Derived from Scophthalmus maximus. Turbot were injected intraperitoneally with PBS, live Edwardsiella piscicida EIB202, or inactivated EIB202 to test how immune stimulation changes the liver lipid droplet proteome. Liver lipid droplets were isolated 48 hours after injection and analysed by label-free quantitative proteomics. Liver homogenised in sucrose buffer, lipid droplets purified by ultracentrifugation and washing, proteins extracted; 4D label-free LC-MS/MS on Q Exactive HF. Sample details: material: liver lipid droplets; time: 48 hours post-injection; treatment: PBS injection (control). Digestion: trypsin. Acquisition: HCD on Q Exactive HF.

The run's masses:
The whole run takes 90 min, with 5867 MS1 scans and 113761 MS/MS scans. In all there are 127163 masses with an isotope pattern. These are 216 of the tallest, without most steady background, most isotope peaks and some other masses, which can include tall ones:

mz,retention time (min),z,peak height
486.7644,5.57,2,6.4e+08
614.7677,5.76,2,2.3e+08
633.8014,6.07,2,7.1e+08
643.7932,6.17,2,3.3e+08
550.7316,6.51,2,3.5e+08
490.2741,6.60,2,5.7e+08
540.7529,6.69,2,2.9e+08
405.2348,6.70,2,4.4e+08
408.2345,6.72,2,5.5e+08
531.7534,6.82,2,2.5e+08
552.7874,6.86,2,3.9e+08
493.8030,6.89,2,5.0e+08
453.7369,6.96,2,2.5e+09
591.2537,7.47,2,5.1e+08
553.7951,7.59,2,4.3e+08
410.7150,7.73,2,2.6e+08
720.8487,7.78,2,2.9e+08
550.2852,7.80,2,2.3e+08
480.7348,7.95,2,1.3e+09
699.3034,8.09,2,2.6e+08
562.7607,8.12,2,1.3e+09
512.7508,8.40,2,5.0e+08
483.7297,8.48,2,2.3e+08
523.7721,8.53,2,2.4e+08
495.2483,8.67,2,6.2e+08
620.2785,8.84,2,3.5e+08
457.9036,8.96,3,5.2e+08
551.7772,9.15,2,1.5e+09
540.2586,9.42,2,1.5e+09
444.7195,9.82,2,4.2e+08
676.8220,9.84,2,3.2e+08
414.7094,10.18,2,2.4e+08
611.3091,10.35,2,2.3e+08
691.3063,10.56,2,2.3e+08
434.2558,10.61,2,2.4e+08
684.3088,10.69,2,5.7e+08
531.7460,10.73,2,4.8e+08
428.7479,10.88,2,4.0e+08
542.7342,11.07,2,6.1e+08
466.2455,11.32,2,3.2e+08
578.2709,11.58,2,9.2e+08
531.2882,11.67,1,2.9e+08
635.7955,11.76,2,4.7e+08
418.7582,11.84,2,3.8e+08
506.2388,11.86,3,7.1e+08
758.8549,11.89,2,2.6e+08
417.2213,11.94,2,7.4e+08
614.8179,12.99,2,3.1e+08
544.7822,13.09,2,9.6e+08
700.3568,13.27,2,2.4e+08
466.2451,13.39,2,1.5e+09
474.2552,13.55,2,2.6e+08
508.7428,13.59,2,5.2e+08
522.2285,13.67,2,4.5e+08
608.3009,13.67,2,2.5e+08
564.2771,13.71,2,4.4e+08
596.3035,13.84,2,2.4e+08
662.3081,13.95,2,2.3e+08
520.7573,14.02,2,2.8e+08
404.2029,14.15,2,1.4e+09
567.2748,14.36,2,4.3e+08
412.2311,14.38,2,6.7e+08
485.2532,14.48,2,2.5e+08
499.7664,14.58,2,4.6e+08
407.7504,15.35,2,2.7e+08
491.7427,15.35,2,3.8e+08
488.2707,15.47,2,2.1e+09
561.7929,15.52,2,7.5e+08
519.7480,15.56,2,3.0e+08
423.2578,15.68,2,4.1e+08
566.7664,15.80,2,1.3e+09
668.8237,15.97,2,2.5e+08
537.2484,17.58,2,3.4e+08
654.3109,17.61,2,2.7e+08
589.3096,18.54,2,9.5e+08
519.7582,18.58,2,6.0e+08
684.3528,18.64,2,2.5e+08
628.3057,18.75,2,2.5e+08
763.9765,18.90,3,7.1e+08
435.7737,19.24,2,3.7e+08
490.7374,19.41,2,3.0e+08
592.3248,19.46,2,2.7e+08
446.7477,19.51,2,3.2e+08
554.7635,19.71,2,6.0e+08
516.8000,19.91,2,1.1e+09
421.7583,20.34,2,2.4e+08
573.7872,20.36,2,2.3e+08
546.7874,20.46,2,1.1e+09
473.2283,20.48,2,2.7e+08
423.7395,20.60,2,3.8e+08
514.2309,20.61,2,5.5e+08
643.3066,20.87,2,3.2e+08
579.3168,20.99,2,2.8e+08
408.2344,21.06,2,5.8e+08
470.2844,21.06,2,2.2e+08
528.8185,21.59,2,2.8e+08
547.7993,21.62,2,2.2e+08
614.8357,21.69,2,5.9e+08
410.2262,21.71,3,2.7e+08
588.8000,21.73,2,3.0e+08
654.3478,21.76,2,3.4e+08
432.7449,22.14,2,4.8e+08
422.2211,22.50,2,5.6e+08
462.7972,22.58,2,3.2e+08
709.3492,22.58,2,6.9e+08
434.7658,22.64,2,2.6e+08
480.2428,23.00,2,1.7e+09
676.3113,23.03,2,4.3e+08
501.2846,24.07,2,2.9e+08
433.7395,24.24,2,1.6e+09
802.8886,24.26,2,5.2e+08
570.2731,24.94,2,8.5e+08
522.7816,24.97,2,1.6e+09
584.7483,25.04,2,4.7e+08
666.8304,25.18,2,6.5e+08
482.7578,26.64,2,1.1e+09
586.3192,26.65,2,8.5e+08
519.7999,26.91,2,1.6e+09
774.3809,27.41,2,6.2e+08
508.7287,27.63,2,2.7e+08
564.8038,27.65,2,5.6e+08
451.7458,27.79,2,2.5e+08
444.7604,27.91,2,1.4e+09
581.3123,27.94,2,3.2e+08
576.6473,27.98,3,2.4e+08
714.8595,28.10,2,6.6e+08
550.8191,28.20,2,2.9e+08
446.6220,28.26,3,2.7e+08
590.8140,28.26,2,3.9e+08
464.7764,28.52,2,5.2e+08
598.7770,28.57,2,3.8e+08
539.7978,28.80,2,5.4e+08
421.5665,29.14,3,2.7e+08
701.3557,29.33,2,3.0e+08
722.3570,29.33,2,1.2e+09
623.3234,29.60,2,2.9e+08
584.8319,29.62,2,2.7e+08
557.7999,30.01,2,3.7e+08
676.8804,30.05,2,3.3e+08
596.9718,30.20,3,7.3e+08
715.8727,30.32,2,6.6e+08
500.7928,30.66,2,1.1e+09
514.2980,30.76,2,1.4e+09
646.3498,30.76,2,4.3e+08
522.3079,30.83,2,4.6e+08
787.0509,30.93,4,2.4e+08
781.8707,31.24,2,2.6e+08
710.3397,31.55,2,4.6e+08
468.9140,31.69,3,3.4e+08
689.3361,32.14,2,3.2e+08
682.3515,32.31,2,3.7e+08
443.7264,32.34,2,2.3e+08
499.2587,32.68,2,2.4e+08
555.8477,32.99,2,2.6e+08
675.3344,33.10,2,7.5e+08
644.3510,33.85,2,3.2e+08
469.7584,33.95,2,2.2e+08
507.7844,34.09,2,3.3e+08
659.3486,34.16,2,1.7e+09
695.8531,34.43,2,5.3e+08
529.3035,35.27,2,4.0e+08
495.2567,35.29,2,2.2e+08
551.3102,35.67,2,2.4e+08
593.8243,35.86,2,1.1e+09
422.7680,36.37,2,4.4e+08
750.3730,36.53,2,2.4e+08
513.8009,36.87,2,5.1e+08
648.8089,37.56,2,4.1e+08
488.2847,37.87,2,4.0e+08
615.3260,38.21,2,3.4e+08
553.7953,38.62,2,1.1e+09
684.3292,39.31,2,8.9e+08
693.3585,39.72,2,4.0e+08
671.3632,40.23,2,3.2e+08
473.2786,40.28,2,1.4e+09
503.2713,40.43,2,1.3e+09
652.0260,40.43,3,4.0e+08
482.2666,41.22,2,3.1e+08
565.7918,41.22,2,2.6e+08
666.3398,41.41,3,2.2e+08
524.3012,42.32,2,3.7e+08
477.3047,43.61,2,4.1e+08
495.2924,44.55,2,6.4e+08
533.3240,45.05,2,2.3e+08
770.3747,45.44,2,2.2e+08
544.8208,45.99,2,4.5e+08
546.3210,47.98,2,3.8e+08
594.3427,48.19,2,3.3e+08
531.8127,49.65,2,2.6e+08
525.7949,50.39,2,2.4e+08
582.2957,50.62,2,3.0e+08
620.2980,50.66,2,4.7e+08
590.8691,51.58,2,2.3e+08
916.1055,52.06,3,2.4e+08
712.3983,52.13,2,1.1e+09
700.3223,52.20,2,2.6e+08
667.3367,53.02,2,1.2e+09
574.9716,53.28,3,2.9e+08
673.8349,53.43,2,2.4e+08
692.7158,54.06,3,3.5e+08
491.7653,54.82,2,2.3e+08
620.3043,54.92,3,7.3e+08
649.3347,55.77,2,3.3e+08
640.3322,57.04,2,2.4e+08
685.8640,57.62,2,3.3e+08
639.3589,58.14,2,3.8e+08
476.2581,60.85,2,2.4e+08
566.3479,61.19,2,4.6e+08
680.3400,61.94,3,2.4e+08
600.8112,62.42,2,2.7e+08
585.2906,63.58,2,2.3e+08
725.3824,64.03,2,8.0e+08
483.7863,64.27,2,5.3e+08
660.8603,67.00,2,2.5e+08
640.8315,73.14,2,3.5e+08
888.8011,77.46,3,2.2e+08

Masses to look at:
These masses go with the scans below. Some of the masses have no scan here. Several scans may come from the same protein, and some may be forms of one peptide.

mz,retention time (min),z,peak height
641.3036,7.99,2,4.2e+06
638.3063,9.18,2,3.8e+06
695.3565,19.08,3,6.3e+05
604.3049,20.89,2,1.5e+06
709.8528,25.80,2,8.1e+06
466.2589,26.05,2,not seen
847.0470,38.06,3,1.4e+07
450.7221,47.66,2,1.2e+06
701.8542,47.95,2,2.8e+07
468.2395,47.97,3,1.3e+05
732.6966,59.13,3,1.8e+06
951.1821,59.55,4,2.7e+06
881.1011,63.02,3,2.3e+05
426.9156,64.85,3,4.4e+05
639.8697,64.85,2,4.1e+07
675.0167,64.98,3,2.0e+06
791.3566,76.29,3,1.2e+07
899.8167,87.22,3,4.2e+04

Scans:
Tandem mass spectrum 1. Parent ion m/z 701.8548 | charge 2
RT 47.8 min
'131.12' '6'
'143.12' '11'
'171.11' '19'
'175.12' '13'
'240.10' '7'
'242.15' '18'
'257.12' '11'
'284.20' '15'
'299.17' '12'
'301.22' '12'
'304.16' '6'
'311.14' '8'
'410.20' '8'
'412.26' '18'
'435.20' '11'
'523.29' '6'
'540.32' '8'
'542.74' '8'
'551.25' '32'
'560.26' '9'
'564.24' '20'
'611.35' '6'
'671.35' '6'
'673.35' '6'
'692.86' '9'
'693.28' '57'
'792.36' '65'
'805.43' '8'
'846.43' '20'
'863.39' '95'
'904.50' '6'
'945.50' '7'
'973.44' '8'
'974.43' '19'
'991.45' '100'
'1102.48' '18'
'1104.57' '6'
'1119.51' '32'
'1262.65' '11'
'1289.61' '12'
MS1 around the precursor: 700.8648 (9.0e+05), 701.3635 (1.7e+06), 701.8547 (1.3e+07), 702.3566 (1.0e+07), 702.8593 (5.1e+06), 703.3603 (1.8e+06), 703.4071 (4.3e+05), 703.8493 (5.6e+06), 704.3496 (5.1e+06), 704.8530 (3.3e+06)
Suggested sequence: LGLQQAVEEMER
Confidence: high
Other contenders: n/a
Protein: Putative nucleobindin-2-like (SMAX5B_018846, A0A2U9BUF3)
Peak annotations:
175.12 → y1
304.16 → y2
435.20 → y3
564.24 → y4
693.28 → y5
792.36 → y6
863.39 → y7
991.45 → y8
1119.51 → y9
560.26 → y9²⁺
1289.61 → y11
171.11 → b2
284.20 → b3
412.26 → b4
540.32 → b5
611.35 → b6
973.44 → y8-H2O
974.43 → y8-NH3
1102.48 → y9-NH3
551.25 → y9-H2O²⁺
523.29 → b5-NH3
143.12 → a2
242.15 → internal LQ
257.12 → internal QQ
299.17 → internal GLQ

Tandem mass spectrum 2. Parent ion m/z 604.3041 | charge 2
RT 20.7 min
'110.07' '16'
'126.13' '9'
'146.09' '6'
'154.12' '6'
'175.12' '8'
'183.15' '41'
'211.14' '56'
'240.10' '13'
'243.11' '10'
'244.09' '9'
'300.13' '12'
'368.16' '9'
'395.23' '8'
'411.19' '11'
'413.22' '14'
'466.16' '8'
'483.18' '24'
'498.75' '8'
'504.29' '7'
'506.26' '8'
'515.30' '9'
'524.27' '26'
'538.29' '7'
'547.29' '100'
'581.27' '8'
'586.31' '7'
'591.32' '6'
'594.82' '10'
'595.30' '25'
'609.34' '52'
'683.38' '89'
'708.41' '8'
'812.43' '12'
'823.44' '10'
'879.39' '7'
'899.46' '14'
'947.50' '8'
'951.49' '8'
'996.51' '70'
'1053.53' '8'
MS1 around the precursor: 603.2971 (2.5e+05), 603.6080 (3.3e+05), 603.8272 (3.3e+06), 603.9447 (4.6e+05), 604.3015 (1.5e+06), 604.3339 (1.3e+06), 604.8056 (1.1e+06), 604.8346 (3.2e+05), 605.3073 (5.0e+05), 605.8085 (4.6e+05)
Suggested sequence: QQQDVPVLGHS
Confidence: fairly high
Other contenders: n/a
Protein: Putative nucleobindin-2-like (SMAX5B_018846, A0A2U9BUF3)
Peak annotations:
243.11 → y2
300.13 → y3
413.22 → y4
609.34 → y6
708.41 → y7
823.44 → y8
951.49 → y9
591.32 → y6-H2O
240.10 → b2-NH3
368.16 → b3-NH3
483.18 → b4-NH3
581.27 → b5-H2O
947.50 → b9-H2O
595.30 → prec-H2O²⁺
504.29 → internal PVLGH
110.07 → imm H

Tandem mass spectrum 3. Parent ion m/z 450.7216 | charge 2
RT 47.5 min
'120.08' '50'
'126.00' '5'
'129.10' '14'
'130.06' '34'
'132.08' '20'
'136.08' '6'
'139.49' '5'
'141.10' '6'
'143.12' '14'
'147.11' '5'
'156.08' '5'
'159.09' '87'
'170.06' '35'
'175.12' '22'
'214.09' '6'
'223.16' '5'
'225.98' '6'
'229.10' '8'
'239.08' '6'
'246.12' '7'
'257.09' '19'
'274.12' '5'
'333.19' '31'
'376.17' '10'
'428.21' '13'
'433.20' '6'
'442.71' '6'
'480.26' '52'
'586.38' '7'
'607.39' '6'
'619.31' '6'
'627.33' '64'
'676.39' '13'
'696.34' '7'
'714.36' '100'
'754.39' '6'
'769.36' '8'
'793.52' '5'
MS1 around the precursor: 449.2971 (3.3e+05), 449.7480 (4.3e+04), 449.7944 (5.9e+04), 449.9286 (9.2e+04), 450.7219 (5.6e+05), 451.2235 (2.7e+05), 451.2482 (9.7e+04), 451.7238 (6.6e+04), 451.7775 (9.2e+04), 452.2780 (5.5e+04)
Suggested sequence: WSFFGTR
Confidence: high
Other contenders: n/a
Protein: Putative monooxygenase p33MONOX (F2P81_007644, A0A6A4T3H1)
Peak annotations:
175.12 → y1
333.19 → y3
480.26 → y4
627.33 → y5
714.36 → y6
274.12 → b2
696.34 → y6-H2O
246.12 → a2
120.08 → imm F
159.09 → imm W

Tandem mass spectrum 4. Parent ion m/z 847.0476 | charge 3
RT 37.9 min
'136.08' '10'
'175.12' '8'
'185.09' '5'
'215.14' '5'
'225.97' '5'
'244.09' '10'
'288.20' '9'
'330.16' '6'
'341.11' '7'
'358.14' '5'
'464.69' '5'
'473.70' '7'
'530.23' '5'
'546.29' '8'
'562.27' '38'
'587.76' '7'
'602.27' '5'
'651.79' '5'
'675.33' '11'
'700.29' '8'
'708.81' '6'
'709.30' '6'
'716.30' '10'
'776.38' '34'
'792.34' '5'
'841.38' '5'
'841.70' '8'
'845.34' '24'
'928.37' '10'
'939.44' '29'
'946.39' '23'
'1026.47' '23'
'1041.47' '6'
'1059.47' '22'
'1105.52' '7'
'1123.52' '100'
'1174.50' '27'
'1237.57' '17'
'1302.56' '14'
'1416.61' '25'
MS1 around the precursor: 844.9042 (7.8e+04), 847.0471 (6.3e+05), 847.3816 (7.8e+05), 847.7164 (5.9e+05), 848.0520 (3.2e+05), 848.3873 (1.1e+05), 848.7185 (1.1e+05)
Suggested sequence: ERDEWETLDQNPSYTEEELR
Confidence: high
Other contenders: n/a
Protein: Putative nucleobindin-2-like (SMAX5B_018846, A0A2U9BUF3)
Peak annotations:
175.12 → y1
288.20 → y2
546.29 → y4
675.33 → y5
776.38 → y6
939.44 → y7
1026.47 → y8
1123.52 → y9
562.27 → y9²⁺
1237.57 → y10
530.23 → b4
716.30 → b5
845.34 → b6
946.39 → b7
473.70 → b7²⁺
1059.47 → b8
1174.50 → b9
587.76 → b9²⁺
1302.56 → b10
651.79 → b10²⁺
1416.61 → b11
708.81 → b11²⁺
1105.52 → y9-H2O
928.37 → b7-H2O
464.69 → b7-H2O²⁺
1041.47 → b8-H2O
700.29 → b11-NH3²⁺
792.34 → b13-NH3²⁺
841.38 → prec-NH3³⁺
185.09 → internal PS
215.14 → internal TL
244.09 → internal DQ
330.16 → internal TLD
358.14 → internal DQN
136.08 → imm Y

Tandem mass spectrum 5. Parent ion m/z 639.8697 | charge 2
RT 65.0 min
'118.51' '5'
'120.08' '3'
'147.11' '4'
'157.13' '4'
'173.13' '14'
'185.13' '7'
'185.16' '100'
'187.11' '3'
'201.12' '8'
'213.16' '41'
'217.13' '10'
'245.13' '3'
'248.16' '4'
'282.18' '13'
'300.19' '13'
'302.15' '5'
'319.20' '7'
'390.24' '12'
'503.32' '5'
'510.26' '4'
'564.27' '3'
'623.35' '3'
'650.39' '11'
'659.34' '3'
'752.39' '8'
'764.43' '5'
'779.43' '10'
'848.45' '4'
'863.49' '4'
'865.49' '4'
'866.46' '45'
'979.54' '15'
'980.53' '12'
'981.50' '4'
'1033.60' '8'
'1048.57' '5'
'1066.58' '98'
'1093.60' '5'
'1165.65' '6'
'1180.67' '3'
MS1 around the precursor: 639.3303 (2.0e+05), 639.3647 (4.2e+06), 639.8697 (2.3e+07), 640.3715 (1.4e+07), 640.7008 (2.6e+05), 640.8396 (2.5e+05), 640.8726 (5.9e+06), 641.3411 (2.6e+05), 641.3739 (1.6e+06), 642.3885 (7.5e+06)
Suggested sequence: LVSLSEFIAATK
Confidence: high
Other contenders: n/a
Protein: Putative nucleobindin-2-like (SMAX5B_018846, A0A2U9BUF3)
Peak annotations:
147.11 → y1
248.16 → y2
319.20 → y3
390.24 → y4
503.32 → y5
650.39 → y6
779.43 → y7
866.46 → y8
979.54 → y9
1066.58 → y10
1165.65 → y11
213.16 → b2
300.19 → b3
848.45 → y8-H2O
1048.57 → y10-H2O
282.18 → b3-H2O
185.16 → a2
173.13 → internal SL-CO
187.11 → internal VS
201.12 → internal SL
120.08 → imm F
Probably co-isolated: LALDLEIATYR (2+), giving b2 185.13, y4 510.26, y5 623.35, y6 752.39, y9 1093.60

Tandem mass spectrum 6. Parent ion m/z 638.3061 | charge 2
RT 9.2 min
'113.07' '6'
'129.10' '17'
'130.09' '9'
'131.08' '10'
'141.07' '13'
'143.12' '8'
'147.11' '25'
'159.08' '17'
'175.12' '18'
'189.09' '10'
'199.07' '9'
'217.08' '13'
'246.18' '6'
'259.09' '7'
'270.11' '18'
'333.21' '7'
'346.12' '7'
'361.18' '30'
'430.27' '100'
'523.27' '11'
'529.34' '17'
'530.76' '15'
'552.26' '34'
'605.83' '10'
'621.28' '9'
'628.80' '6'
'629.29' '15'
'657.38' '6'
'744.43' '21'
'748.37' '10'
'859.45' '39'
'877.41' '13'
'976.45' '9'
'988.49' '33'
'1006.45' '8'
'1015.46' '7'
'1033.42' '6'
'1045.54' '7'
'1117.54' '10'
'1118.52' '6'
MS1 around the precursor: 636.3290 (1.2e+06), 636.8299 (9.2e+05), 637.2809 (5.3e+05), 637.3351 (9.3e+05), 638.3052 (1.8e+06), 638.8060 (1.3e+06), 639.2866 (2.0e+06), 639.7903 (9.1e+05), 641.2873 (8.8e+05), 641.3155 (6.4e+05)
Suggested sequence: ASEEDSQVPSVK
Confidence: high
Other contenders: n/a
Protein: Polypeptide N-acetylgalactosaminyltransferase (galnt1, A0A2U9AY79)
Peak annotations:
147.11 → y1
246.18 → y2
333.21 → y3
430.27 → y4
529.34 → y5
657.38 → y6
744.43 → y7
859.45 → y8
988.49 → y9
1117.54 → y10
159.08 → b2
129.10 → y1-H2O
130.09 → y1-NH3
141.07 → b2-H2O
270.11 → b3-H2O
131.08 → a2
629.29 → prec-H2O²⁺
189.09 → internal SE-CO
199.07 → internal SE-H2O
217.08 → internal SE
259.09 → internal EE

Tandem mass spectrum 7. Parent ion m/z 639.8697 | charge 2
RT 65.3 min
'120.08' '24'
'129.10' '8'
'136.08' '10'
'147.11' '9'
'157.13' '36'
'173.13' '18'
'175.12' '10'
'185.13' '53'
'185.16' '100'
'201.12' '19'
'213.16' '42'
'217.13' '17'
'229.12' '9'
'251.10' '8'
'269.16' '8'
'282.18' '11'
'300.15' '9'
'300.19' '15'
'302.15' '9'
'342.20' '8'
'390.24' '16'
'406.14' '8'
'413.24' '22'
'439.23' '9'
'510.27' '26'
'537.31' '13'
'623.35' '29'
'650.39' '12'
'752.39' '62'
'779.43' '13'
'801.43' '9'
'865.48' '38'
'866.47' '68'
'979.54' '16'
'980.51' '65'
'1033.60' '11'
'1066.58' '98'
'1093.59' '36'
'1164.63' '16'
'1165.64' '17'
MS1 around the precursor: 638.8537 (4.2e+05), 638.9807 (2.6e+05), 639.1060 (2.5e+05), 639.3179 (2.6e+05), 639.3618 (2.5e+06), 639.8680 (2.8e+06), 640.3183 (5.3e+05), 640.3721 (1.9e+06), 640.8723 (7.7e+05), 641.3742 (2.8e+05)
The same precursor as scan 5 and at about the same time. The peaks in common include scan 5's y1, y4, y6, y7, y8, y9, y10 and y11.
Suggested sequence: LVSLSEFIAATK
Confidence: high
Other contenders: n/a
Protein: Putative nucleobindin-2-like (SMAX5B_018846, A0A2U9BUF3)
Peak annotations:
147.11 → y1
390.24 → y4
650.39 → y6
779.43 → y7
866.47 → y8
979.54 → y9
1066.58 → y10
1165.64 → y11
213.16 → b2
300.19 → b3
129.10 → y1-H2O
282.18 → b3-H2O
185.16 → a2
173.13 → internal SL-CO
201.12 → internal SL
120.08 → imm F
Probably co-isolated: LALDLEIATYR (2+), giving y1 175.12, b2 185.13, b4 413.24, y3 439.23, y4 510.27, y5 623.35, y6 752.39, y7 865.48, y8 980.51, y9 1093.59

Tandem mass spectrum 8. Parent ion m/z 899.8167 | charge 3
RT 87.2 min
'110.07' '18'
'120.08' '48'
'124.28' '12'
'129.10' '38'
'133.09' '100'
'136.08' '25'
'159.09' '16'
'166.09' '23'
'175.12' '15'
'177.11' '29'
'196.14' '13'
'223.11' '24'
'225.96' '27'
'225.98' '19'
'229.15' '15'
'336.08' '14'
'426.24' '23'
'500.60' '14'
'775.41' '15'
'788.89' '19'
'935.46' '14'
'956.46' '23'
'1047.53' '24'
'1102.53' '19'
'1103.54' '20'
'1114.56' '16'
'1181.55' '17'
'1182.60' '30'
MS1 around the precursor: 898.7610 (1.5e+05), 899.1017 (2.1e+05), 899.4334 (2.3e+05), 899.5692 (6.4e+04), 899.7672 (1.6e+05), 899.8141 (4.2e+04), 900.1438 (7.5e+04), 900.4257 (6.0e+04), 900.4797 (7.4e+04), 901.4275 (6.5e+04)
Suggested sequence: no peptide assigned

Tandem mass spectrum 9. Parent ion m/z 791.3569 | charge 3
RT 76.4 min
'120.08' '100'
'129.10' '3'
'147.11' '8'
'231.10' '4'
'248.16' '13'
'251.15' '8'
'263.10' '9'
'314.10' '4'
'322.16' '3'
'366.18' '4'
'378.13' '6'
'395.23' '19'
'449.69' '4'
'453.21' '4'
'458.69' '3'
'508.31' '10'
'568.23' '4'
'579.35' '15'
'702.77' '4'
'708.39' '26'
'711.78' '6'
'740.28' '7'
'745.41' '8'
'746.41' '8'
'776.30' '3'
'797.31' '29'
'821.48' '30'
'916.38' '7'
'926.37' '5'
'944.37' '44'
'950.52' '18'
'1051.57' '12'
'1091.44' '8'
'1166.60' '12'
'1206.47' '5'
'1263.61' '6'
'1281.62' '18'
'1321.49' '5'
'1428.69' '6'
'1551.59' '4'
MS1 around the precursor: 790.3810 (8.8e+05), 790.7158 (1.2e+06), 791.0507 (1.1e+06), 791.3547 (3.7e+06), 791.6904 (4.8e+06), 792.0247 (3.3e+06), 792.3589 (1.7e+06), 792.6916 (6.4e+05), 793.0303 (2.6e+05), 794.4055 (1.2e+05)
Suggested sequence: IHDSN(+0.98)GDGFFDDTELEALFTK
Confidence: high
Other contenders: n/a
Protein: Putative nucleobindin-2-like (SMAX5B_018846, A0A2U9BUF3)
Peak annotations:
147.11 → y1
248.16 → y2
395.23 → y3
508.31 → y4
579.35 → y5
708.39 → y6
821.48 → y7
950.52 → y8
1051.57 → y9
1166.60 → y10
1281.62 → y11
1428.69 → y12
251.15 → b2
366.18 → b3
453.21 → b4
568.23 → b5
740.28 → b7
797.31 → b8
944.37 → b9
1091.44 → b10
1206.47 → b11
1321.49 → b12
711.78 → b13²⁺
1551.59 → b14
776.30 → b14²⁺
129.10 → y1-H2O
1263.61 → y11-H2O
926.37 → b9-H2O
702.77 → b13-H2O²⁺
916.38 → a9
231.10 → internal TE
263.10 → internal FD
378.13 → internal FDD
120.08 → imm F

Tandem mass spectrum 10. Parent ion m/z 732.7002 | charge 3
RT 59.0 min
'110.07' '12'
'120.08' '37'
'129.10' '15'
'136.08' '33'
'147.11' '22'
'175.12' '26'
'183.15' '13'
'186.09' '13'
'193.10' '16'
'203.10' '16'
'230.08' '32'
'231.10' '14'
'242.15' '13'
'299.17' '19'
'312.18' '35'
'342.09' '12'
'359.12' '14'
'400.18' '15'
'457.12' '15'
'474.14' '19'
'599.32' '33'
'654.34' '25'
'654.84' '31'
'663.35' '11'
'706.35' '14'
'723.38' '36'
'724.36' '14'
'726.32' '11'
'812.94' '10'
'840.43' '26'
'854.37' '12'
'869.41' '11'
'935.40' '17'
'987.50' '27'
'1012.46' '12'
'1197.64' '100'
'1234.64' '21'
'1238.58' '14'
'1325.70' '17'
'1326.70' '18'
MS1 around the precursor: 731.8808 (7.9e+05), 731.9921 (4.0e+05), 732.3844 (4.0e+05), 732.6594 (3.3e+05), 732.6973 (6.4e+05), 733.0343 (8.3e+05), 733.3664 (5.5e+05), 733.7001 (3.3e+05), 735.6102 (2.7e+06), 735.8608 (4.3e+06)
Suggested sequence: not identified

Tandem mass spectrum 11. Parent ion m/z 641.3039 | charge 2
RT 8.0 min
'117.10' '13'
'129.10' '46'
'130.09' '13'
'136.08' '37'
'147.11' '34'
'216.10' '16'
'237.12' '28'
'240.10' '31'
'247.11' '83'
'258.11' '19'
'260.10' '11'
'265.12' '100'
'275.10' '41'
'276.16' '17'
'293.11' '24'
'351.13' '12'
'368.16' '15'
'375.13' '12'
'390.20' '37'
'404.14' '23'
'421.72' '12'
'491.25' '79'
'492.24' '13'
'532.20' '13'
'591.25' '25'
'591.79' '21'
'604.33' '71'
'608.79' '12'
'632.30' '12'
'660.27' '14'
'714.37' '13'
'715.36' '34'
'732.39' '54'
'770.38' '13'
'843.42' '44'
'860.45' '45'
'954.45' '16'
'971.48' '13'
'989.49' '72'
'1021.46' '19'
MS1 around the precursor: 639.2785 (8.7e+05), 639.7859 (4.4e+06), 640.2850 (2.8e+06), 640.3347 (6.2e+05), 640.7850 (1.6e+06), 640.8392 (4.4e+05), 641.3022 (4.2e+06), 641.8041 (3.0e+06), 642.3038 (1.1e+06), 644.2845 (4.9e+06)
Suggested sequence: EYEQQLTNEK
Confidence: high
Other contenders: n/a
Protein: Putative nucleobindin-2-like (SMAX5B_018846, A0A2U9BUF3)
Peak annotations:
147.11 → y1
276.16 → y2
390.20 → y3
491.25 → y4
604.33 → y5
732.39 → y6
860.45 → y7
989.49 → y8
293.11 → b2
129.10 → y1-H2O
130.09 → y1-NH3
714.37 → y6-H2O
715.36 → y6-NH3
843.42 → y7-NH3
421.72 → y7-H2O²⁺
971.48 → y8-H2O
275.10 → b2-H2O
404.14 → b3-H2O
532.20 → b4-H2O
660.27 → b5-H2O
265.12 → a2
216.10 → internal TN
240.10 → internal EQ-H2O
258.11 → internal EQ
136.08 → imm Y

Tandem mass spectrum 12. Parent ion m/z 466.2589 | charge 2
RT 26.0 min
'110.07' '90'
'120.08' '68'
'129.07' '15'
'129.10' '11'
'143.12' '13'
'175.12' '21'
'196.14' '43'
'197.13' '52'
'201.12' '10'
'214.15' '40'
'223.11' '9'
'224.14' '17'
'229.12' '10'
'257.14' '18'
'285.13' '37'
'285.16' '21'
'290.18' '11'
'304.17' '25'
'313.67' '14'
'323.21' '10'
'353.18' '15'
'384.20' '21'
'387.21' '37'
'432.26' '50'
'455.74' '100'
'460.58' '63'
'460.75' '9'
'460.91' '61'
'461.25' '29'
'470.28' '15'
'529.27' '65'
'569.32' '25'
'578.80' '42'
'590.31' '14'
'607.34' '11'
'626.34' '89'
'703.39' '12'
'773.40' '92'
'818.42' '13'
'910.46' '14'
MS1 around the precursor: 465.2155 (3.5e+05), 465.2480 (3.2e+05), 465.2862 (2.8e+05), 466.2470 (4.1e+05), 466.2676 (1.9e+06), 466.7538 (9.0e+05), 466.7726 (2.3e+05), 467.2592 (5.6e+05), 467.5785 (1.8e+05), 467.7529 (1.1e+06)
Suggested sequence: IDISGIEGK
Confidence: medium
Other contenders: n/a
Protein: Putative monooxygenase p33MONOX (F2P81_007644, A0A6A4T3H1), if the peptide is right
Peak annotations:
590.31 → y6
703.39 → y7
818.42 → y8
229.12 → b2
129.10 → y1-H2O
201.12 → a2
Probably co-isolated: QIVFHFGHGSLR (3+), giving y1 175.12, y4 432.26, y5 569.32, y6 626.34, y7 773.40, y8 910.46

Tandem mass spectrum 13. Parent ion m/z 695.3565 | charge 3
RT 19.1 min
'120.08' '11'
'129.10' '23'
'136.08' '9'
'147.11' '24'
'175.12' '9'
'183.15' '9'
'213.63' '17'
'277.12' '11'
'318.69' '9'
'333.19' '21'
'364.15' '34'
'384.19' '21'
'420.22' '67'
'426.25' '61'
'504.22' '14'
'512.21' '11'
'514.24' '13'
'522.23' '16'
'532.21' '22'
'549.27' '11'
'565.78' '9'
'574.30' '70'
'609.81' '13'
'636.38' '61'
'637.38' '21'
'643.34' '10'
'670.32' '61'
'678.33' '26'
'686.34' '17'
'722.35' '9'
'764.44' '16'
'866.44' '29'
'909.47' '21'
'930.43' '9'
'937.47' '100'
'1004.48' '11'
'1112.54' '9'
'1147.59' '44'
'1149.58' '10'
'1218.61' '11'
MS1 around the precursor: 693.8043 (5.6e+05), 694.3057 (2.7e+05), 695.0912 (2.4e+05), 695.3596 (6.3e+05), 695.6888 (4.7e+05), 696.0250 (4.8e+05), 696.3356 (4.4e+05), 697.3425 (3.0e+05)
Suggested sequence: RESEPAPVAPGNDQPLPPGR
Confidence: fairly high
Other contenders: n/a
Protein: Putative nucleobindin-2-like (SMAX5B_018846, A0A2U9BUF3)
Peak annotations:
175.12 → y1
426.25 → y4
213.63 → y4²⁺
636.38 → y6
318.69 → y6²⁺
764.44 → y7
1147.59 → y11
574.30 → y11²⁺
1218.61 → y12
609.81 → y12²⁺
670.32 → b6
384.19 → b7²⁺
866.44 → b8
937.47 → b9
565.78 → y11-NH3²⁺
512.21 → internal PGNDQ

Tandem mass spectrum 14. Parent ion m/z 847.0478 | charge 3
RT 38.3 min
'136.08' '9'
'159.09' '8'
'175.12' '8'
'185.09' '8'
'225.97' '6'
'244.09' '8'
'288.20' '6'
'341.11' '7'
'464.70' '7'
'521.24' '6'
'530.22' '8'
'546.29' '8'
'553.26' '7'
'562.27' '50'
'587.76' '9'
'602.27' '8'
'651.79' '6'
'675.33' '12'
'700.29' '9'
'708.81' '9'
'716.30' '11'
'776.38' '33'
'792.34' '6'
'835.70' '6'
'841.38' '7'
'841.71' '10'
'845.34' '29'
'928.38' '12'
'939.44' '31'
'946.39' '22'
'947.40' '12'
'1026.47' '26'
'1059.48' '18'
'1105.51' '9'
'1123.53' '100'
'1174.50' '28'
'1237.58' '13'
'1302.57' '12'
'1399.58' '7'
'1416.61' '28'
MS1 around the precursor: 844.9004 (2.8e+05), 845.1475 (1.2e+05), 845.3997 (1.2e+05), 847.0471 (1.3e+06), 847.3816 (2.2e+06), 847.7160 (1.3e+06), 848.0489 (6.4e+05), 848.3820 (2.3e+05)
Same precursor as scan 4 and at about the same time. Shared peaks include scan 4's y4, y5, y6, y7, y8, y9, y9²⁺ and y10.
Suggested sequence: ERDEWETLDQNPSYTEEELR
Confidence: high
Other contenders: n/a
Protein: Putative nucleobindin-2-like (SMAX5B_018846, A0A2U9BUF3)
Peak annotations:
175.12 → y1
288.20 → y2
546.29 → y4
675.33 → y5
776.38 → y6
939.44 → y7
1026.47 → y8
1123.53 → y9
562.27 → y9²⁺
1237.58 → y10
530.22 → b4
716.30 → b5
845.34 → b6
946.39 → b7
1059.48 → b8
1174.50 → b9
587.76 → b9²⁺
1302.57 → b10
1416.61 → b11
708.81 → b11²⁺
1105.51 → y9-H2O
553.26 → y9-H2O²⁺
928.38 → b7-H2O
464.70 → b7-H2O²⁺
521.24 → b8-H2O²⁺
1399.58 → b11-NH3
700.29 → b11-NH3²⁺
792.34 → b13-NH3²⁺
185.09 → internal PS
244.09 → internal DQ
136.08 → imm Y
159.09 → imm W

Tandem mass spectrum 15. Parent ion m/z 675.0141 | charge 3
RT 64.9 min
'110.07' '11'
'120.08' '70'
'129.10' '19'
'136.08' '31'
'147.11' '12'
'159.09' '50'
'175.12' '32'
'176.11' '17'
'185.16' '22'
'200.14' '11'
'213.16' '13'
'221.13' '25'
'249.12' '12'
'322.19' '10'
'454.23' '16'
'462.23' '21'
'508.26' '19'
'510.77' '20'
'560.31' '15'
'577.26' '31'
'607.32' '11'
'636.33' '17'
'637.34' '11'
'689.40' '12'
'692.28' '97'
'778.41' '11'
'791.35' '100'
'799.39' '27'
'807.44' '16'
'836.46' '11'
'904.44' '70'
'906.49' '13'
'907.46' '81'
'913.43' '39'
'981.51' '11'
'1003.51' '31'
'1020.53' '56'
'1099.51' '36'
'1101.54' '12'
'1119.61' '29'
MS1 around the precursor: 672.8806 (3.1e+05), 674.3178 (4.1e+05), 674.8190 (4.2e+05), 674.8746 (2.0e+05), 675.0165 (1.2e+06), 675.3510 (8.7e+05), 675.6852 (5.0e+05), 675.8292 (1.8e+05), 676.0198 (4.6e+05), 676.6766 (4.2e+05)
Suggested sequence: SPHTLLEEIVLVDDASER
Confidence: high
Other contenders: n/a
Protein: Polypeptide N-acetylgalactosaminyltransferase (galnt1, A0A2U9AY79)
Peak annotations:
175.12 → y1
462.23 → y4
577.26 → y5
692.28 → y6
791.35 → y7
904.44 → y8
1003.51 → y9
778.41 → b7
907.46 → b8
454.23 → b8²⁺
1020.53 → b9
510.77 → b9²⁺
1119.61 → b10
560.31 → b10²⁺
185.16 → internal IV-CO
213.16 → internal IV
110.07 → imm H

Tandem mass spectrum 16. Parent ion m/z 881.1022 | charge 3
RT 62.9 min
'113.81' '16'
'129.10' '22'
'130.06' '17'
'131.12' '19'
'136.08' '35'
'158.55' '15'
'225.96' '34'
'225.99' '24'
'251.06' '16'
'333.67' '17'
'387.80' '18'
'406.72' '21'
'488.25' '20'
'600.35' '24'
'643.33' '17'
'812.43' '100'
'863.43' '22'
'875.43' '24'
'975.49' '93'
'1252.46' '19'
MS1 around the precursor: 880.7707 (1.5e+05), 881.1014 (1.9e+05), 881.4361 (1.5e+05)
Suggested sequence: LQC(+57.02)KPFSWYLENVYPDSQIPR picked at isotope +1
Confidence: low
Other contenders: n/a
Protein: Polypeptide N-acetylgalactosaminyltransferase (galnt1, A0A2U9AY79), if the peptide is right
Peak annotations:
600.35 → y5
812.43 → y7
406.72 → y7²⁺
975.49 → y8
488.25 → y8²⁺
136.08 → imm Y

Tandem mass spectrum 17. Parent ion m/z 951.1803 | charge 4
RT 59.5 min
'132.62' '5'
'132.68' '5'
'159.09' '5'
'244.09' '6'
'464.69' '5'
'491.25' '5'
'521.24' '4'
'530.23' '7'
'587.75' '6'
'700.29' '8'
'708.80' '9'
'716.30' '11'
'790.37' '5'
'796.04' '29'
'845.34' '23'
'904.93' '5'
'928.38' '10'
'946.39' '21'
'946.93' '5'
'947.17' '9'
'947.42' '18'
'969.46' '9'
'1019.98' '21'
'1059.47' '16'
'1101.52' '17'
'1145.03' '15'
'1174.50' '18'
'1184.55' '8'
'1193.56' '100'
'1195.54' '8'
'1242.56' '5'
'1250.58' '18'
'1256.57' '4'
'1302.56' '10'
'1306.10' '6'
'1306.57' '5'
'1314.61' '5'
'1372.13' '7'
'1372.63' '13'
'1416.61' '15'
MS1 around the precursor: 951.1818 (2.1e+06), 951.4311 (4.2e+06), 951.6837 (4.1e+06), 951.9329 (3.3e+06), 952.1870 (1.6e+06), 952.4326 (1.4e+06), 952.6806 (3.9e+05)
Against scan 14, the neutral mass is about 1262.57 Da heavier. The peaks in common include that scan's b6, b7, b8, b9, b9²⁺, b10, b11 and b11²⁺. Moved by the same mass, divided by the ion's charge: scan 14's y9²⁺ to 1193.56 (y19²⁺ here).
Suggested sequence: ERDEWETLDQNPSYTEEELREYEQQLTNEK
Confidence: fairly high
Other contenders: n/a
Protein: Putative nucleobindin-2-like (SMAX5B_018846, A0A2U9BUF3)
Peak annotations:
491.25 → y4
904.93 → y14²⁺
969.46 → y15²⁺
1019.98 → y16²⁺
1101.52 → y17²⁺
1145.03 → y18²⁺
1193.56 → y19²⁺
796.04 → y19³⁺
1250.58 → y20²⁺
1314.61 → y21²⁺
1372.13 → y22²⁺
530.23 → b4
716.30 → b5
845.34 → b6
946.39 → b7
1059.47 → b8
1174.50 → b9
587.75 → b9²⁺
1302.56 → b10
1416.61 → b11
708.80 → b11²⁺
1184.55 → y19-H2O²⁺
1306.10 → y21-NH3²⁺
928.38 → b7-H2O
464.69 → b7-H2O²⁺
521.24 → b8-H2O²⁺
700.29 → b11-NH3²⁺
946.93 → prec-NH3⁴⁺
244.09 → internal DQ
159.09 → imm W
947.17 → prec-NH3⁴⁺+i
947.42 → prec-NH3⁴⁺+2i
1372.63 → y22²⁺+i

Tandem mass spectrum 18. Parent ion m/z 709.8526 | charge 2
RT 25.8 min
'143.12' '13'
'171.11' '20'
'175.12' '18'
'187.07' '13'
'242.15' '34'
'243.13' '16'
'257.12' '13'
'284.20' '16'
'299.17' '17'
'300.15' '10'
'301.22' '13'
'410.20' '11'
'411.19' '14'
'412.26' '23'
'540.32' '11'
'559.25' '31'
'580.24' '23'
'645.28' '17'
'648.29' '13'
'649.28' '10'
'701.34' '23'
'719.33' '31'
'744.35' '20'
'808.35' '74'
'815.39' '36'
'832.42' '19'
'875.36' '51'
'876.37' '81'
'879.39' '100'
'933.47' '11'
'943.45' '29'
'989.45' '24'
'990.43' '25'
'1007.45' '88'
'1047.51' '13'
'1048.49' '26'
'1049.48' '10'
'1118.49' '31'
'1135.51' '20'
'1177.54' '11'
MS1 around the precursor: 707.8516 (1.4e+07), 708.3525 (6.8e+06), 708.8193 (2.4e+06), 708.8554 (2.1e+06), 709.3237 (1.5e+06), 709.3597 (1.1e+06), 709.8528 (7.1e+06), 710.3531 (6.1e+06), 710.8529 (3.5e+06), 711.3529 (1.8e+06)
Relative to scan 1, this peptide measures about 16.00 Da heavier. Shared peaks include scan 1's b2, b3, b4, b5 and y1. Shifted by that mass: that scan's y4 to 580.24, y6 to 808.35, y7 to 879.39, y8 to 1007.45, y9 to 1135.51.
Suggested sequence: LGLQQAVEEM(+15.99)ER
Confidence: high
Other contenders: n/a
Protein: Putative nucleobindin-2-like (SMAX5B_018846, A0A2U9BUF3)
Peak annotations:
175.12 → y1
580.24 → y4
808.35 → y6
879.39 → y7
1007.45 → y8
1135.51 → y9
171.11 → b2
284.20 → b3
412.26 → b4
540.32 → b5
645.28 → y5-CH4SO
744.35 → y6-CH4SO
815.39 → y7-CH4SO
943.45 → y8-CH4SO
559.25 → y9-H2O²⁺
143.12 → a2
701.34 → prec-NH3²⁺
257.12 → internal QQ
299.17 → internal GLQ
300.15 → internal AVE
Probably co-isolated: GALENTLAETENR (2+), giving b3 242.15, y5 648.29, y6 719.33, y7 832.42, y8 933.47, y9 1047.51

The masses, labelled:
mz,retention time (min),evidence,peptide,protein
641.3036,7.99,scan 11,EYEQQLTNEK,Putative nucleobindin-2-like (A0A2U9BUF3)
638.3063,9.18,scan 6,ASEEDSQVPSVK,galnt1
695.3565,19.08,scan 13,RESEPAPVAPGNDQPLPPGR,Putative nucleobindin-2-like (A0A2U9BUF3)
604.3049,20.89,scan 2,QQQDVPVLGHS,Putative nucleobindin-2-like (A0A2U9BUF3)
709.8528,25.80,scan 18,LGLQQAVEEM(+15.99)ER,Putative nucleobindin-2-like (A0A2U9BUF3)
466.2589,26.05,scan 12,IDISGIEGK (uncertain),"Putative monooxygenase p33MONOX (A0A6A4T3H1), if the peptide is right"
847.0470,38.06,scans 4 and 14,ERDEWETLDQNPSYTEEELR,Putative nucleobindin-2-like (A0A2U9BUF3)
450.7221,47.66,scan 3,WSFFGTR,Putative monooxygenase p33MONOX (A0A6A4T3H1)
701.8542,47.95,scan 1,LGLQQAVEEMER,Putative nucleobindin-2-like (A0A2U9BUF3)
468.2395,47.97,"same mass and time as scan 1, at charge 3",LGLQQAVEEMER,Putative nucleobindin-2-like (A0A2U9BUF3)
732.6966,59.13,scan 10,unassigned,-
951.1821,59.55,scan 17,ERDEWETLDQNPSYTEEELREYEQQLTNEK,Putative nucleobindin-2-like (A0A2U9BUF3)
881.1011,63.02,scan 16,LQC(+57.02)KPFSWYLENVYPDSQIPR picked at isotope +1 (uncertain),"galnt1, if the peptide is right"
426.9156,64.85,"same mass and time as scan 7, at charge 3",LVSLSEFIAATK,Putative nucleobindin-2-like (A0A2U9BUF3)
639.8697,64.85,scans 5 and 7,LVSLSEFIAATK,Putative nucleobindin-2-like (A0A2U9BUF3)
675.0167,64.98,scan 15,SPHTLLEEIVLVDDASER,galnt1
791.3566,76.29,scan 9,IHDSN(+0.98)GDGFFDDTELEALFTK,Putative nucleobindin-2-like (A0A2U9BUF3)
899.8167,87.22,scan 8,unassigned,-

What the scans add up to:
- Scans 1, 2, 4, 5, 7, 9, 11, 13, 14, 17 and 18: 8 peptides of Putative nucleobindin-2-like (SMAX5B_018846, A0A2U9BUF3). These scans cover residues 310-330, 370-381, 387-416, 445-456 and 468-498 of its 498 residues.
- Scans 6 and 15: 2 peptides of Polypeptide N-acetylgalactosaminyltransferase (galnt1, A0A2U9AY79). These scans cover residues 141-158 and 525-536 of its 557 residues. Scan 16 may belong here too.